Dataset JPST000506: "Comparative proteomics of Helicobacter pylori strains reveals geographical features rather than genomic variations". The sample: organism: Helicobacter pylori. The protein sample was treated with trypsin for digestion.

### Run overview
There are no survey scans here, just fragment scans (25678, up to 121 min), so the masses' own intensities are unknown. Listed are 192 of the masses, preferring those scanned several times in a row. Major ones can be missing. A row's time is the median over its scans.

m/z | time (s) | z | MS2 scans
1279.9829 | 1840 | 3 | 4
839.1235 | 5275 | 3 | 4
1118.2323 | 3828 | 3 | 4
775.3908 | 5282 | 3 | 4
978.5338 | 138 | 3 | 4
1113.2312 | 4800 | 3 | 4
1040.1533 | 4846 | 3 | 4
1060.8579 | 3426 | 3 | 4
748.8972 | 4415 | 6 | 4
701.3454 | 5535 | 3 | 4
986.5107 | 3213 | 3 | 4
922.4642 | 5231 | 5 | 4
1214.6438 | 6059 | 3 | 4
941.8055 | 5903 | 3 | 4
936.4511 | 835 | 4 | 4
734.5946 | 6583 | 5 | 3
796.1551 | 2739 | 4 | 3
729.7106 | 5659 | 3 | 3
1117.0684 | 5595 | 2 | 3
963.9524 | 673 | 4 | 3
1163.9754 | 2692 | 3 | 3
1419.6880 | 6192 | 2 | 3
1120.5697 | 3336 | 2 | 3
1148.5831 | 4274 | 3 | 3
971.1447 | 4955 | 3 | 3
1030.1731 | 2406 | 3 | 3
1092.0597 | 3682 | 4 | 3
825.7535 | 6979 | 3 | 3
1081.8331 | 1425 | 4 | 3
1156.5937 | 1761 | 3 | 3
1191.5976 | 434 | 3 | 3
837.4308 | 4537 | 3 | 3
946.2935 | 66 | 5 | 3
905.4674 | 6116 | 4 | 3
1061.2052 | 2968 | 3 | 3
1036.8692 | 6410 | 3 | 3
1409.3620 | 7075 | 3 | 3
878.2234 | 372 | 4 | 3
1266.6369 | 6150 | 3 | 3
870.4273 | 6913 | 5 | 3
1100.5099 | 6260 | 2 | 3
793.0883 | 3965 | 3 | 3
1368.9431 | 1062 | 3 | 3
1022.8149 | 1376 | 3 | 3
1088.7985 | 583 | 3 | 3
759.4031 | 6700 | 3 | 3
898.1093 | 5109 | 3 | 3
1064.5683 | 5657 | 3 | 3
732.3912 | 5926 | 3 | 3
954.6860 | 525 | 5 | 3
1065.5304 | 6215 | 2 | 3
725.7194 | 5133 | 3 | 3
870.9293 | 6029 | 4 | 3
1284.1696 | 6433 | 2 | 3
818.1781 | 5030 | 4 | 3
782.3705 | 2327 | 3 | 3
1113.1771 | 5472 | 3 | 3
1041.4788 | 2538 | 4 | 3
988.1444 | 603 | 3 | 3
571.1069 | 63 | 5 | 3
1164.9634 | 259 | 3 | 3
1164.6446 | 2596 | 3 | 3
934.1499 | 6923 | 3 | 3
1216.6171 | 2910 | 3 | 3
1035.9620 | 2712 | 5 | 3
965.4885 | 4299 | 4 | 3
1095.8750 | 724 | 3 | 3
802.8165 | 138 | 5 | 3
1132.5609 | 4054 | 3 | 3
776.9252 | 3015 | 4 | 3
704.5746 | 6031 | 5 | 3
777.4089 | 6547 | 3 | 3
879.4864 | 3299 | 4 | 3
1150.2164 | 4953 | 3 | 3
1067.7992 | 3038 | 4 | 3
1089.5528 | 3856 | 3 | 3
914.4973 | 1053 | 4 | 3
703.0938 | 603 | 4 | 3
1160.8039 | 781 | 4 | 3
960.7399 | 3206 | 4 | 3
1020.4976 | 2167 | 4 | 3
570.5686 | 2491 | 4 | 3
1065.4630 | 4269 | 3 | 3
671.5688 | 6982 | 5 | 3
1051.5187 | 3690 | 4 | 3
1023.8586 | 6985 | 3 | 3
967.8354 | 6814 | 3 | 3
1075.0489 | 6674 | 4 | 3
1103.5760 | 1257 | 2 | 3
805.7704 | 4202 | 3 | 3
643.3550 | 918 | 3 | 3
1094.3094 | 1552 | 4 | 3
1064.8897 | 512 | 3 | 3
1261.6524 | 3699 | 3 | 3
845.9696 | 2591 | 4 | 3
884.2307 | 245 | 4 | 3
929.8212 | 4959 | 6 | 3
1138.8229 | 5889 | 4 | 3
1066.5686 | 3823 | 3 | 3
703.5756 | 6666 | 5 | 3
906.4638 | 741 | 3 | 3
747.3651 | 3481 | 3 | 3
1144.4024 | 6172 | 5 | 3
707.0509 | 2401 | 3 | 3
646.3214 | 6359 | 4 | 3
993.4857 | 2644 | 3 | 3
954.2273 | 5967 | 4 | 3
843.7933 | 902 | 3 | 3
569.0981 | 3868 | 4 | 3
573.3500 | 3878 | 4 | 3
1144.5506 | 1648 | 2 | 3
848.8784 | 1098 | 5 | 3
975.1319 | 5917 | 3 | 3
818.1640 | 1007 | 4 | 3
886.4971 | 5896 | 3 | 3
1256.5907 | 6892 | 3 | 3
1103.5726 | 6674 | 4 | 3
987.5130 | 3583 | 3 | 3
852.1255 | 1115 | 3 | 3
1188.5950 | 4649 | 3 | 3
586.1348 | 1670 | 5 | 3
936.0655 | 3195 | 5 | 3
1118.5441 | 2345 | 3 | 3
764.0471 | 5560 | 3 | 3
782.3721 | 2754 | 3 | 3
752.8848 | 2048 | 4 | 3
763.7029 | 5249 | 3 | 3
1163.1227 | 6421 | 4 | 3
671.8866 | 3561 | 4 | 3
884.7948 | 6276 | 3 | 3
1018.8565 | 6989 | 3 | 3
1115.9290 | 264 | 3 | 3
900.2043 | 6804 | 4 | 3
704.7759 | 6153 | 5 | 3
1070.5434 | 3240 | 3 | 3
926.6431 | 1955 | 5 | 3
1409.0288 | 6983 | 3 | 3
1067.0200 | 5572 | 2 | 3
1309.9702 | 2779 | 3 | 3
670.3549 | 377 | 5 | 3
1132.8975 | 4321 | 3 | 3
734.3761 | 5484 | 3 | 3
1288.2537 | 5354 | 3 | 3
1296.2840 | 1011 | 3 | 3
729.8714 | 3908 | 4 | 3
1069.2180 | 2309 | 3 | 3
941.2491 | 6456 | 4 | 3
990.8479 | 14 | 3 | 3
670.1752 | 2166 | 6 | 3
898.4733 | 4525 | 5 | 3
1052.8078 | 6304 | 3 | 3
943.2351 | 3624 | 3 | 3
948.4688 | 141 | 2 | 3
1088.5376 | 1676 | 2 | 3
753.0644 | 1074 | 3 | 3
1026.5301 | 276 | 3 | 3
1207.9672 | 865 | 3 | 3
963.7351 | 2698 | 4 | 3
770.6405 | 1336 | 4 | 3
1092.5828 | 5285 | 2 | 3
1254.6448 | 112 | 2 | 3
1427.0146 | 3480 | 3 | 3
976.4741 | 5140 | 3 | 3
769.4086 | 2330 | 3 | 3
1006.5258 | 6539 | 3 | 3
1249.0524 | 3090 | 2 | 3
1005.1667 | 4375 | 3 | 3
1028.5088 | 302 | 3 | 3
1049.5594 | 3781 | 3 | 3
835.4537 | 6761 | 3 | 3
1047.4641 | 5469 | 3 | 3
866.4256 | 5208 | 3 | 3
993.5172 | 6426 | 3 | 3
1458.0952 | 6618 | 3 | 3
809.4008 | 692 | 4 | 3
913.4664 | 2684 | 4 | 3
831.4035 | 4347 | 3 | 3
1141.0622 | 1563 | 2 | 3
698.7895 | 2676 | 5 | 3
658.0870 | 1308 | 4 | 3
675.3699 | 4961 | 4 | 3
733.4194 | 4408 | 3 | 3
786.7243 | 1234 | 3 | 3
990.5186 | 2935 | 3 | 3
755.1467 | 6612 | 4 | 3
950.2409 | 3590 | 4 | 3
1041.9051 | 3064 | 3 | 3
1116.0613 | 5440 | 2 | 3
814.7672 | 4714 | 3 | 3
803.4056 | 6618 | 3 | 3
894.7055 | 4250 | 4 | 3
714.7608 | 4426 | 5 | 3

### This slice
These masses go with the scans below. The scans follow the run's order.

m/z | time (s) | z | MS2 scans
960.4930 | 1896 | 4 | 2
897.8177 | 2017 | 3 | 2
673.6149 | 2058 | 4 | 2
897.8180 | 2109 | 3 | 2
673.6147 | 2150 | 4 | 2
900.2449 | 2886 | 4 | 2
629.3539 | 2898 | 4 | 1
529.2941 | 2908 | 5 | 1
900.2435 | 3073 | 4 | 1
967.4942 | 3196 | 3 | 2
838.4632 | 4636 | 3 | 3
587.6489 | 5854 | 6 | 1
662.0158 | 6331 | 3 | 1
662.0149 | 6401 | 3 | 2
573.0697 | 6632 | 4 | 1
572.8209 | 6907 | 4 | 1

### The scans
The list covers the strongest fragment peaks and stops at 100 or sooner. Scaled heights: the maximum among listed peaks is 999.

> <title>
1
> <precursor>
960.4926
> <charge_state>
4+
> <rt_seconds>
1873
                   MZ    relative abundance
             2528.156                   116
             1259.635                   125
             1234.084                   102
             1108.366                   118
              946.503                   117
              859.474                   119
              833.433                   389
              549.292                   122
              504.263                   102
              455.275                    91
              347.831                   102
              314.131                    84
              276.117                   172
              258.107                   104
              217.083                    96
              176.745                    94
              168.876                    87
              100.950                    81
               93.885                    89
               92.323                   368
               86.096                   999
Best hit: [iTRAQ4plex]-EIGNC[Carbamidomethyl]TQITNLDLQHNELLDLPDTIGNLSSLSR as its M+1 isotope, probability 0.30 / [iTRAQ4plex]-EIGNC[Carbamidomethyl]TQITNLDLQHN[Deamidated]ELLDLPDTIGNLSSLSR, probability 0.10 / [iTRAQ4plex]-EIGNC[Carbamidomethyl]TQITN[Deamidated]LDLQHNELLDLPDTIGNLSSLSR, probability 0.10 / [iTRAQ4plex]-EIGN[Deamidated]C[Carbamidomethyl]TQITNLDLQHNELLDLPDTIGNLSSLSR, probability 0.05
The 1 Da shift has two readings: isotope or deamidation.
Identified fragments (first sequence): 549.292 y5, 833.433 y8, 1259.635 y12, 217.083 internal DT, 86.096 immonium L/I

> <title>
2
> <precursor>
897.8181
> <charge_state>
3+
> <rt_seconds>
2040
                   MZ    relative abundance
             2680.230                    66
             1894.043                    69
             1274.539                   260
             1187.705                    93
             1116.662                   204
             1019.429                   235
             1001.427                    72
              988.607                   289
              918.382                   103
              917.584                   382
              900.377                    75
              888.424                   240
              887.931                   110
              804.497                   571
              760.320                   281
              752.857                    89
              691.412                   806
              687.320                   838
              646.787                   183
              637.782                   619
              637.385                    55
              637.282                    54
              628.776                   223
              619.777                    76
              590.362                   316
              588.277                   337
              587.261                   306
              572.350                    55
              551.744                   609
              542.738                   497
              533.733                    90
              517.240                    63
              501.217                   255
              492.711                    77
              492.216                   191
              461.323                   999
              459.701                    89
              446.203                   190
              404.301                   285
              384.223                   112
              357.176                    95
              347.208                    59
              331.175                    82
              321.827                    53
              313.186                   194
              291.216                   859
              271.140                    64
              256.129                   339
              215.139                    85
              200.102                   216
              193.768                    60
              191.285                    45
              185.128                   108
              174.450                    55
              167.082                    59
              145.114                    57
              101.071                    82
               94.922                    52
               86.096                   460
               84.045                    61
Best hit: [iTRAQ4plex]-AN[Deamidated]DAAGDGTTTATVLAQAIITEGLK[iTRAQ4plex], probability 0.98
Identified fragments: 291.216 y1, 404.301 y2, 461.323 y3, 590.362 y4, 691.412 y5, 804.497 y6, 917.584 y7, 988.607 y8, 1116.662 y9, 1187.705 y10, 331.175 b2, 446.203 b3, 517.240 b4, 588.277 b5, 760.320 b7, 918.382 b9, 1019.429 b10, 572.350 y4-H2O, 900.377 b9-H2O, 1001.427 b10-H2O, 1274.539 b13-H2O, 185.128 internal LA, 200.102 internal AQ, 215.139 internal IT, 271.140 internal AQA, 313.186 internal LAQ, 384.223 internal LAQA, 84.045 immonium E-H2O, 86.096 immonium L/I, 101.071 immonium Q

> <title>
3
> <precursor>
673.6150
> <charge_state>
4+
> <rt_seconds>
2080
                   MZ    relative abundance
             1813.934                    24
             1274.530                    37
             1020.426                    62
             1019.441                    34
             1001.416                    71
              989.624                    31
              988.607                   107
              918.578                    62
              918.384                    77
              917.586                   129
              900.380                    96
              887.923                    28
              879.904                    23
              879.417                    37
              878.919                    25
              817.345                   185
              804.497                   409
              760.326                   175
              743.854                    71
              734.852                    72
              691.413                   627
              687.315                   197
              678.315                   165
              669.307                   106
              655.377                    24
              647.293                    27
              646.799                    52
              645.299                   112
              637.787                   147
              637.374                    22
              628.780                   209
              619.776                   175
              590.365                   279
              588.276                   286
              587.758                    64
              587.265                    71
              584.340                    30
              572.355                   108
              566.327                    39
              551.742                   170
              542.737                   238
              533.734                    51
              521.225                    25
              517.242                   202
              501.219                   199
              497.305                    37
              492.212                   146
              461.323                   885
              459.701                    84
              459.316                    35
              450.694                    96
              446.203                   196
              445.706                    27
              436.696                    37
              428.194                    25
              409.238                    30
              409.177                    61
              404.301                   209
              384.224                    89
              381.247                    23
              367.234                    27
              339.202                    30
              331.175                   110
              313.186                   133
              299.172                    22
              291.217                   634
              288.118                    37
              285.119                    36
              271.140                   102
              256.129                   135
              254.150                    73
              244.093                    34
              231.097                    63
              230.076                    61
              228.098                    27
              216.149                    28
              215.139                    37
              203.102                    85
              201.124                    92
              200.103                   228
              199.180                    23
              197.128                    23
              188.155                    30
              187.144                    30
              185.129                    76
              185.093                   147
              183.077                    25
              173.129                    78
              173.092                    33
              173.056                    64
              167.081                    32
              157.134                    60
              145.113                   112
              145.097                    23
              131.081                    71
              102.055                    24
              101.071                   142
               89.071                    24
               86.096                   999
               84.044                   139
Same neutral mass as scan 2, in a different charge state. The peaks in common include that scan's b10, y1, y2, y3, y4, y5, y6 and y7.
Best hit: [iTRAQ4plex]-AN[Deamidated]DAAGDGTTTATVLAQAIITEGLK[iTRAQ4plex], probability 0.98
Identified fragments: 291.217 y1, 404.301 y2, 461.323 y3, 590.365 y4, 691.413 y5, 804.497 y6, 917.586 y7, 216.149 b1, 331.175 b2, 446.203 b3, 517.242 b4, 588.276 b5, 645.299 b6, 760.326 b7, 817.345 b8, 1019.441 b10, 572.355 y4-H2O, 428.194 b3-H2O, 900.380 b9-H2O, 145.097 internal TA-CO, 157.134 internal LA-CO, 173.056 internal GD, 173.092 internal TA, 173.129 internal TV-CO, 185.093 internal TT-H2O, 185.129 internal LA, 187.144 internal IT-CO, 197.128 internal IT-H2O, 200.103 internal AQ, 201.124 internal TV, 203.102 internal TT, 215.139 internal IT, 230.076 internal GDG, 231.097 internal TE, 244.093 internal AGD, 271.140 internal AQA, 288.118 internal TEG, 313.186 internal LAQ, 384.224 internal LAQA, 84.044 immonium E-H2O, 86.096 immonium L/I, 101.071 immonium Q, 102.055 immonium E

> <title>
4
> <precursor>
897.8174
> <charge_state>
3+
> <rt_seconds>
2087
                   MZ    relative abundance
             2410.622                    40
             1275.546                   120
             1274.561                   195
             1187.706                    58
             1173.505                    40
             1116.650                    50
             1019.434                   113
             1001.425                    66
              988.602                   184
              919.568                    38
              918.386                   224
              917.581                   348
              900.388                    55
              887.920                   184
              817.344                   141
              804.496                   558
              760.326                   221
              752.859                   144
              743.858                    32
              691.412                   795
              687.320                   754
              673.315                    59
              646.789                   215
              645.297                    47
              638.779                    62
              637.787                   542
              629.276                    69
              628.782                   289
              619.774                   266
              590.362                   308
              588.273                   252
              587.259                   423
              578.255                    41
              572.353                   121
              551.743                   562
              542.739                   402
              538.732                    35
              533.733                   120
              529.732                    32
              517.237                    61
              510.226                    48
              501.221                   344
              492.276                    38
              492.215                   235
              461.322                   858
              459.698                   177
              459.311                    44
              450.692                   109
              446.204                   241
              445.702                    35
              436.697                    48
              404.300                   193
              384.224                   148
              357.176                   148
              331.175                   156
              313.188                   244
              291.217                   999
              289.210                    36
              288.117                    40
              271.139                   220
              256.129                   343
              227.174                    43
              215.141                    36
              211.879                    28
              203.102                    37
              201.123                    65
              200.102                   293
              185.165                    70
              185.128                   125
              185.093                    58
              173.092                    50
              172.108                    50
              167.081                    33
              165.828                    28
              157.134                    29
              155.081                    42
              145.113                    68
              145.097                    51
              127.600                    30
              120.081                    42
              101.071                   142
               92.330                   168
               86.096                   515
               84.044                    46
The same neutral mass as scan 3, in a different charge state and at about the same time. Recurring here: that scan's b10, y1, y2, y3, y4, y5, y6 and y7.
Best hit: [iTRAQ4plex]-AN[Deamidated]DAAGDGTTTATVLAQAIITEGLK[iTRAQ4plex], probability 0.98
Identified fragments: 291.217 y1, 404.300 y2, 461.322 y3, 590.362 y4, 691.412 y5, 804.496 y6, 917.581 y7, 988.602 y8, 1187.706 y10, 331.175 b2, 446.204 b3, 517.237 b4, 588.273 b5, 645.297 b6, 760.326 b7, 817.344 b8, 918.386 b9, 1019.434 b10, 572.353 y4-H2O, 900.388 b9-H2O, 1001.425 b10-H2O, 1173.505 b12-H2O, 1274.561 b13-H2O, 1275.546 b13-NH3, 145.097 internal TA-CO, 155.081 internal TA-H2O, 157.134 internal LA-CO, 172.108 internal AQ-CO, 173.092 internal TA, 185.093 internal TT-H2O, 185.128 internal LA, 200.102 internal AQ, 201.123 internal TV, 203.102 internal TT, 215.141 internal IT, 227.174 internal II, 271.139 internal AQA, 288.117 internal TEG, 313.188 internal LAQ, 384.224 internal LAQA, 84.044 immonium E-H2O, 86.096 immonium L/I, 101.071 immonium Q

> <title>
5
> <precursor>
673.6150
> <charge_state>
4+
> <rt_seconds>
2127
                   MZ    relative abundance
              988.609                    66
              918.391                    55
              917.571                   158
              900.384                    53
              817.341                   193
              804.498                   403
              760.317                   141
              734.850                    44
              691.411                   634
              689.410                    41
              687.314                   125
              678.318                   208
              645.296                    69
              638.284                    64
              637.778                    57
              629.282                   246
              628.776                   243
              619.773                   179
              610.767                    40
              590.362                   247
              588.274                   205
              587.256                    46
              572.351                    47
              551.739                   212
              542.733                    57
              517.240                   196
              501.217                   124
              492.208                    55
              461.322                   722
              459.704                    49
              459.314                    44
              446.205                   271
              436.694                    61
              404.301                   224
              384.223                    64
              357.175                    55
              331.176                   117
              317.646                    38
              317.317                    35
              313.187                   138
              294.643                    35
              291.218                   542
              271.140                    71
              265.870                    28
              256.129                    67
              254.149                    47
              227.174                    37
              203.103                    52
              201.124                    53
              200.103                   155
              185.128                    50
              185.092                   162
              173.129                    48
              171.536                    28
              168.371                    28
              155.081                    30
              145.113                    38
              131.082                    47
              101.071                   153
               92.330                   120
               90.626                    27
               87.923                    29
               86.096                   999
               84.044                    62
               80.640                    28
The same precursor as scan 3. The peaks in common include scan 3's b8, y1, y2, y3, y4, y5, y6 and y7.
Best hit: [iTRAQ4plex]-AN[Deamidated]DAAGDGTTTATVLAQAIITEGLK[iTRAQ4plex], probability 0.95
Identified fragments: 291.218 y1, 404.301 y2, 461.322 y3, 590.362 y4, 691.411 y5, 804.498 y6, 917.571 y7, 988.609 y8, 331.176 b2, 446.205 b3, 517.240 b4, 588.274 b5, 645.296 b6, 760.317 b7, 817.341 b8, 918.391 b9, 572.351 y4-H2O, 900.384 b9-H2O, 173.129 internal TV-CO, 185.092 internal TT-H2O, 185.128 internal LA, 200.103 internal AQ, 201.124 internal TV, 203.103 internal TT, 227.174 internal II, 271.140 internal AQA, 313.187 internal LAQ, 384.223 internal LAQA, 84.044 immonium E-H2O, 86.096 immonium L/I, 101.071 immonium Q

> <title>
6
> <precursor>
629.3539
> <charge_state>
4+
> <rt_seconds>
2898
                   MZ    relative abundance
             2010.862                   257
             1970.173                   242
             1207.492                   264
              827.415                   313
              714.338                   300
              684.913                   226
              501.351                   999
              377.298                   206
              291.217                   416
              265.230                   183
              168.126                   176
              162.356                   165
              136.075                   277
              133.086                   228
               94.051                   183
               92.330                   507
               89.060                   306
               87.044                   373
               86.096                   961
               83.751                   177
Best hit: [iTRAQ4plex]-DLPEDIYVVIEIPANADPIK[iTRAQ4plex] as its M+2 isotope, probability 0.55
Identified fragments: 291.217 y1, 501.351 y3, 714.338 b5, 827.415 b6, 86.096 immonium L/I, 136.075 immonium Y

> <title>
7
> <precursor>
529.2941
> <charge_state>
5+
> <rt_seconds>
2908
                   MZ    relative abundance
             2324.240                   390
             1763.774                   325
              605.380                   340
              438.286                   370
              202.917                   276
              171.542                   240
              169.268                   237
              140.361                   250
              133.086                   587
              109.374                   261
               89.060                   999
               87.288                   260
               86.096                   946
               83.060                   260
Best hit: [iTRAQ4plex]-ISFLIDADGK[iTRAQ4plex]IEHVFDDFK[iTRAQ4plex] as its M+1 isotope, probability 0.60
Identified fragments: 438.286 y2, 605.380 b4, 86.096 immonium L/I

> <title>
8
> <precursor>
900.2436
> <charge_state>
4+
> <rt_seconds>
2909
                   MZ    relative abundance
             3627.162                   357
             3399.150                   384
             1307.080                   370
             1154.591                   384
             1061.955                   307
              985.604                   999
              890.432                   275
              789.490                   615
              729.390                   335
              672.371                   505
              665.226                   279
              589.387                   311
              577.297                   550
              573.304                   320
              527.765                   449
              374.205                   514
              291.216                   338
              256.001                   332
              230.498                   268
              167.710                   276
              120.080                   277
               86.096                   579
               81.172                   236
Best hit: [iTRAQ4plex]-GIEEVGPNNVPYIVATITSNSAGGQPVSLANLK[iTRAQ4plex], probability 0.60
Identified fragments: 291.216 y1, 589.387 y4, 789.490 y6, 985.604 y8, 573.304 b4, 672.371 b5, 729.390 b6, 86.096 immonium L/I

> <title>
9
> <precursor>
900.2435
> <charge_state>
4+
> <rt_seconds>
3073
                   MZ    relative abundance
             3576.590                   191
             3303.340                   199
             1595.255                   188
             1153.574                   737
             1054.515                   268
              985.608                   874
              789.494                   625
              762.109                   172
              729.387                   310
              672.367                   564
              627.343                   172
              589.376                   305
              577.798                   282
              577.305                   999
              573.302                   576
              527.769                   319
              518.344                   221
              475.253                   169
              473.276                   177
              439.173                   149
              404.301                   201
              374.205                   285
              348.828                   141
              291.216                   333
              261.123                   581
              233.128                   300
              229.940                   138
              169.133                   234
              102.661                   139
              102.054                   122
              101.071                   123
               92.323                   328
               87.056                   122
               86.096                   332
Best hit: [iTRAQ4plex]-GIEEVGPNNVPYIVATITSNSAGGQPVSLANLK[iTRAQ4plex], probability 0.90
Identified fragments: 291.216 y1, 404.301 y2, 518.344 y3, 589.376 y4, 789.494 y6, 985.608 y8, 573.302 b4, 672.367 b5, 729.387 b6, 1054.515 b9, 1153.574 b10, 233.128 internal PY-CO, 261.123 internal PY, 374.205 internal PYI, 473.276 internal VPYI, 86.096 immonium L/I, 87.056 immonium N, 101.071 immonium Q, 102.054 immonium E

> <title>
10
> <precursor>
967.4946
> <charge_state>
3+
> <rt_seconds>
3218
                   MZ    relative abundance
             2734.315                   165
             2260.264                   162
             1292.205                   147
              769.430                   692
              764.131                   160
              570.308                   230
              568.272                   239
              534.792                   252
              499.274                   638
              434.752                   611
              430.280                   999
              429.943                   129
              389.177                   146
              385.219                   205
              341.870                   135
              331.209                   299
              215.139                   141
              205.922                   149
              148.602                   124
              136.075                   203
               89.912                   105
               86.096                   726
Best hit: [iTRAQ4plex]-EAWNQANQSGAMGDLTALQMIFSK[iTRAQ4plex] as its M+1 isotope, probability 0.30
Identified fragments: 769.430 y5, 385.219 y5++, 86.096 immonium L/I

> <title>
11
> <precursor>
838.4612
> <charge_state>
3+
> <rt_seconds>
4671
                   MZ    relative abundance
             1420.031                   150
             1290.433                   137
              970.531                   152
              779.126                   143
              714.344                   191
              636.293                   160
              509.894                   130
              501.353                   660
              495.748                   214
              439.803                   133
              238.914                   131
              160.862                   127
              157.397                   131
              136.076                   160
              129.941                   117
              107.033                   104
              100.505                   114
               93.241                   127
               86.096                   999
Best hit: [iTRAQ4plex]-DLPEDIYVVIEIPAN[Deamidated]ADPIK[iTRAQ4plex], probability 0.60
Identified fragments: 501.353 y3, 970.531 y8, 714.344 b5, 86.096 immonium L/I, 136.076 immonium Y

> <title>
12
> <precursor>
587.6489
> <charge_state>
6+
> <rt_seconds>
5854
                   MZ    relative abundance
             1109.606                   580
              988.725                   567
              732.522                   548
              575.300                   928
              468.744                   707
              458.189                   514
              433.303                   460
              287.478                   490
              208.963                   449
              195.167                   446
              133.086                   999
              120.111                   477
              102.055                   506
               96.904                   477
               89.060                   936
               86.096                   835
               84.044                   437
Best hit: not identified

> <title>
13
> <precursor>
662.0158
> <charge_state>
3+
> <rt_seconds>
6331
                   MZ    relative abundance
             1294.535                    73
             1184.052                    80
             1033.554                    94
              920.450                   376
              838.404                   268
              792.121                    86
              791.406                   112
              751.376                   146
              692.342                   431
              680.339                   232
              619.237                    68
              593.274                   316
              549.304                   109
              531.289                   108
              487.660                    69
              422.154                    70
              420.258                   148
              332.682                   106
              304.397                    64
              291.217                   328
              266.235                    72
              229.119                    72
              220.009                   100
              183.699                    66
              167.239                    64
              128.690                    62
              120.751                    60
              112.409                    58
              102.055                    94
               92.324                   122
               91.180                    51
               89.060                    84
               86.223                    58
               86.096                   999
Best hit: [iTRAQ4plex]-SVM[Oxidation]DVVELISAMEEK[iTRAQ4plex], probability 0.99
Identified fragments: 291.217 y1, 420.258 y2, 549.304 y3, 680.339 y4, 751.376 y5, 838.404 y6, 593.274 b4, 692.342 b5, 791.406 b6, 920.450 b7, 1033.554 b8, 531.289 y3-H2O, 229.119 internal VE, 86.096 immonium L/I, 102.055 immonium E

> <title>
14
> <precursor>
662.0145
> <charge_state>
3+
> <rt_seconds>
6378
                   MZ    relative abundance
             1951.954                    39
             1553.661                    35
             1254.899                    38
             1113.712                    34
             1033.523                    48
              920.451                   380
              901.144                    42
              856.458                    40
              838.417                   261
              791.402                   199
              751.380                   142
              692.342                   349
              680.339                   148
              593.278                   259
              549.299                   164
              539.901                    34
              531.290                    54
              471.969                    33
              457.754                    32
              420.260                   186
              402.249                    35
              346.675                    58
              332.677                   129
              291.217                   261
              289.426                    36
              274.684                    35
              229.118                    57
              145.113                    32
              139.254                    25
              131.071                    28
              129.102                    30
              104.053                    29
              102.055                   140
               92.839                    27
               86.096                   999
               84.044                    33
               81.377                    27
Same precursor as scan 13. The peaks in common include that scan's b6, b7, y1, y2, y3, y4, y5 and y6.
Best hit: [iTRAQ4plex]-SVM[Oxidation]DVVELISAMEEK[iTRAQ4plex], probability 0.99
Identified fragments: 291.217 y1, 420.260 y2, 549.299 y3, 680.339 y4, 751.380 y5, 838.417 y6, 593.278 b4, 692.342 b5, 791.402 b6, 920.451 b7, 1033.523 b8, 402.249 y2-H2O, 531.290 y3-H2O, 856.458 b7-CH4SO, 229.118 internal VE, 84.044 immonium E-H2O, 86.096 immonium L/I, 102.055 immonium E, 104.053 immonium M

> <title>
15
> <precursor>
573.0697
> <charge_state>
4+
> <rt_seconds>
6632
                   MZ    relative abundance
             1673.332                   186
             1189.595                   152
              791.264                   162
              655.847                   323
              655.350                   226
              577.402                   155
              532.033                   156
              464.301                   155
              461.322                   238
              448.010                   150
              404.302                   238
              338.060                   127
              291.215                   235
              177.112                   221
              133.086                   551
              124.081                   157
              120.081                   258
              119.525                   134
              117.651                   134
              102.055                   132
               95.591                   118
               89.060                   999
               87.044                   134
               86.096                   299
Best hit: [iTRAQ4plex]-TSQDLIHQLEVFAAEGLK[iTRAQ4plex] as its M+2 isotope, probability 0.55
Identified fragments: 291.215 y1, 404.302 y2, 461.322 y3, 655.350 b10++, 86.096 immonium L/I, 102.055 immonium E, 120.081 immonium F, 655.847 b10++ isotope

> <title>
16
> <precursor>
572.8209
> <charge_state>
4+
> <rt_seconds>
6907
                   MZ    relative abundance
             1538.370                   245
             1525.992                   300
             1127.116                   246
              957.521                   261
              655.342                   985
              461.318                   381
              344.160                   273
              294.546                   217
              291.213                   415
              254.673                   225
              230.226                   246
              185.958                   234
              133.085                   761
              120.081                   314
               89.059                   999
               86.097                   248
Best hit: [iTRAQ4plex]-TSQDLIHQLEVFAAEGLK[iTRAQ4plex] as its M+1 isotope, probability 0.60
Identified fragments: 291.213 y1, 461.318 y3, 655.342 b10++, 86.097 immonium L/I, 120.081 immonium F

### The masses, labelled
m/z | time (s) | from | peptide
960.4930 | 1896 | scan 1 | [iTRAQ4plex]-EIGNC[Carbamidomethyl]TQITNLDLQHNELLDLPDTIGNLSSLSR as its M+1 isotope (only a guess)
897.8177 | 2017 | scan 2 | [iTRAQ4plex]-AN[Deamidated]DAAGDGTTTATVLAQAIITEGLK[iTRAQ4plex]
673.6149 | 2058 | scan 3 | [iTRAQ4plex]-AN[Deamidated]DAAGDGTTTATVLAQAIITEGLK[iTRAQ4plex]
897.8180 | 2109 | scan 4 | [iTRAQ4plex]-AN[Deamidated]DAAGDGTTTATVLAQAIITEGLK[iTRAQ4plex]
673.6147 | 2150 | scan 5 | [iTRAQ4plex]-AN[Deamidated]DAAGDGTTTATVLAQAIITEGLK[iTRAQ4plex]
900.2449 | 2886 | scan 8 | [iTRAQ4plex]-GIEEVGPNNVPYIVATITSNSAGGQPVSLANLK[iTRAQ4plex] (uncertain)
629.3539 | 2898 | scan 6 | [iTRAQ4plex]-DLPEDIYVVIEIPANADPIK[iTRAQ4plex] as its M+2 isotope (uncertain)
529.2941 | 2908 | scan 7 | [iTRAQ4plex]-ISFLIDADGK[iTRAQ4plex]IEHVFDDFK[iTRAQ4plex] as its M+1 isotope (uncertain)
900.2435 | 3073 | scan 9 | [iTRAQ4plex]-GIEEVGPNNVPYIVATITSNSAGGQPVSLANLK[iTRAQ4plex]
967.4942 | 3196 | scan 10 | [iTRAQ4plex]-EAWNQANQSGAMGDLTALQMIFSK[iTRAQ4plex] as its M+1 isotope (only a guess)
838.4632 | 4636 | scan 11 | [iTRAQ4plex]-DLPEDIYVVIEIPAN[Deamidated]ADPIK[iTRAQ4plex] (uncertain)
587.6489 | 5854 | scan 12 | unknown
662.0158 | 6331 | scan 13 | [iTRAQ4plex]-SVM[Oxidation]DVVELISAMEEK[iTRAQ4plex]
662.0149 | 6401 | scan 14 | [iTRAQ4plex]-SVM[Oxidation]DVVELISAMEEK[iTRAQ4plex]
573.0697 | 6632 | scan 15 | [iTRAQ4plex]-TSQDLIHQLEVFAAEGLK[iTRAQ4plex] as its M+2 isotope (uncertain)
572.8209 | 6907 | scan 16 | [iTRAQ4plex]-TSQDLIHQLEVFAAEGLK[iTRAQ4plex] as its M+1 isotope (uncertain)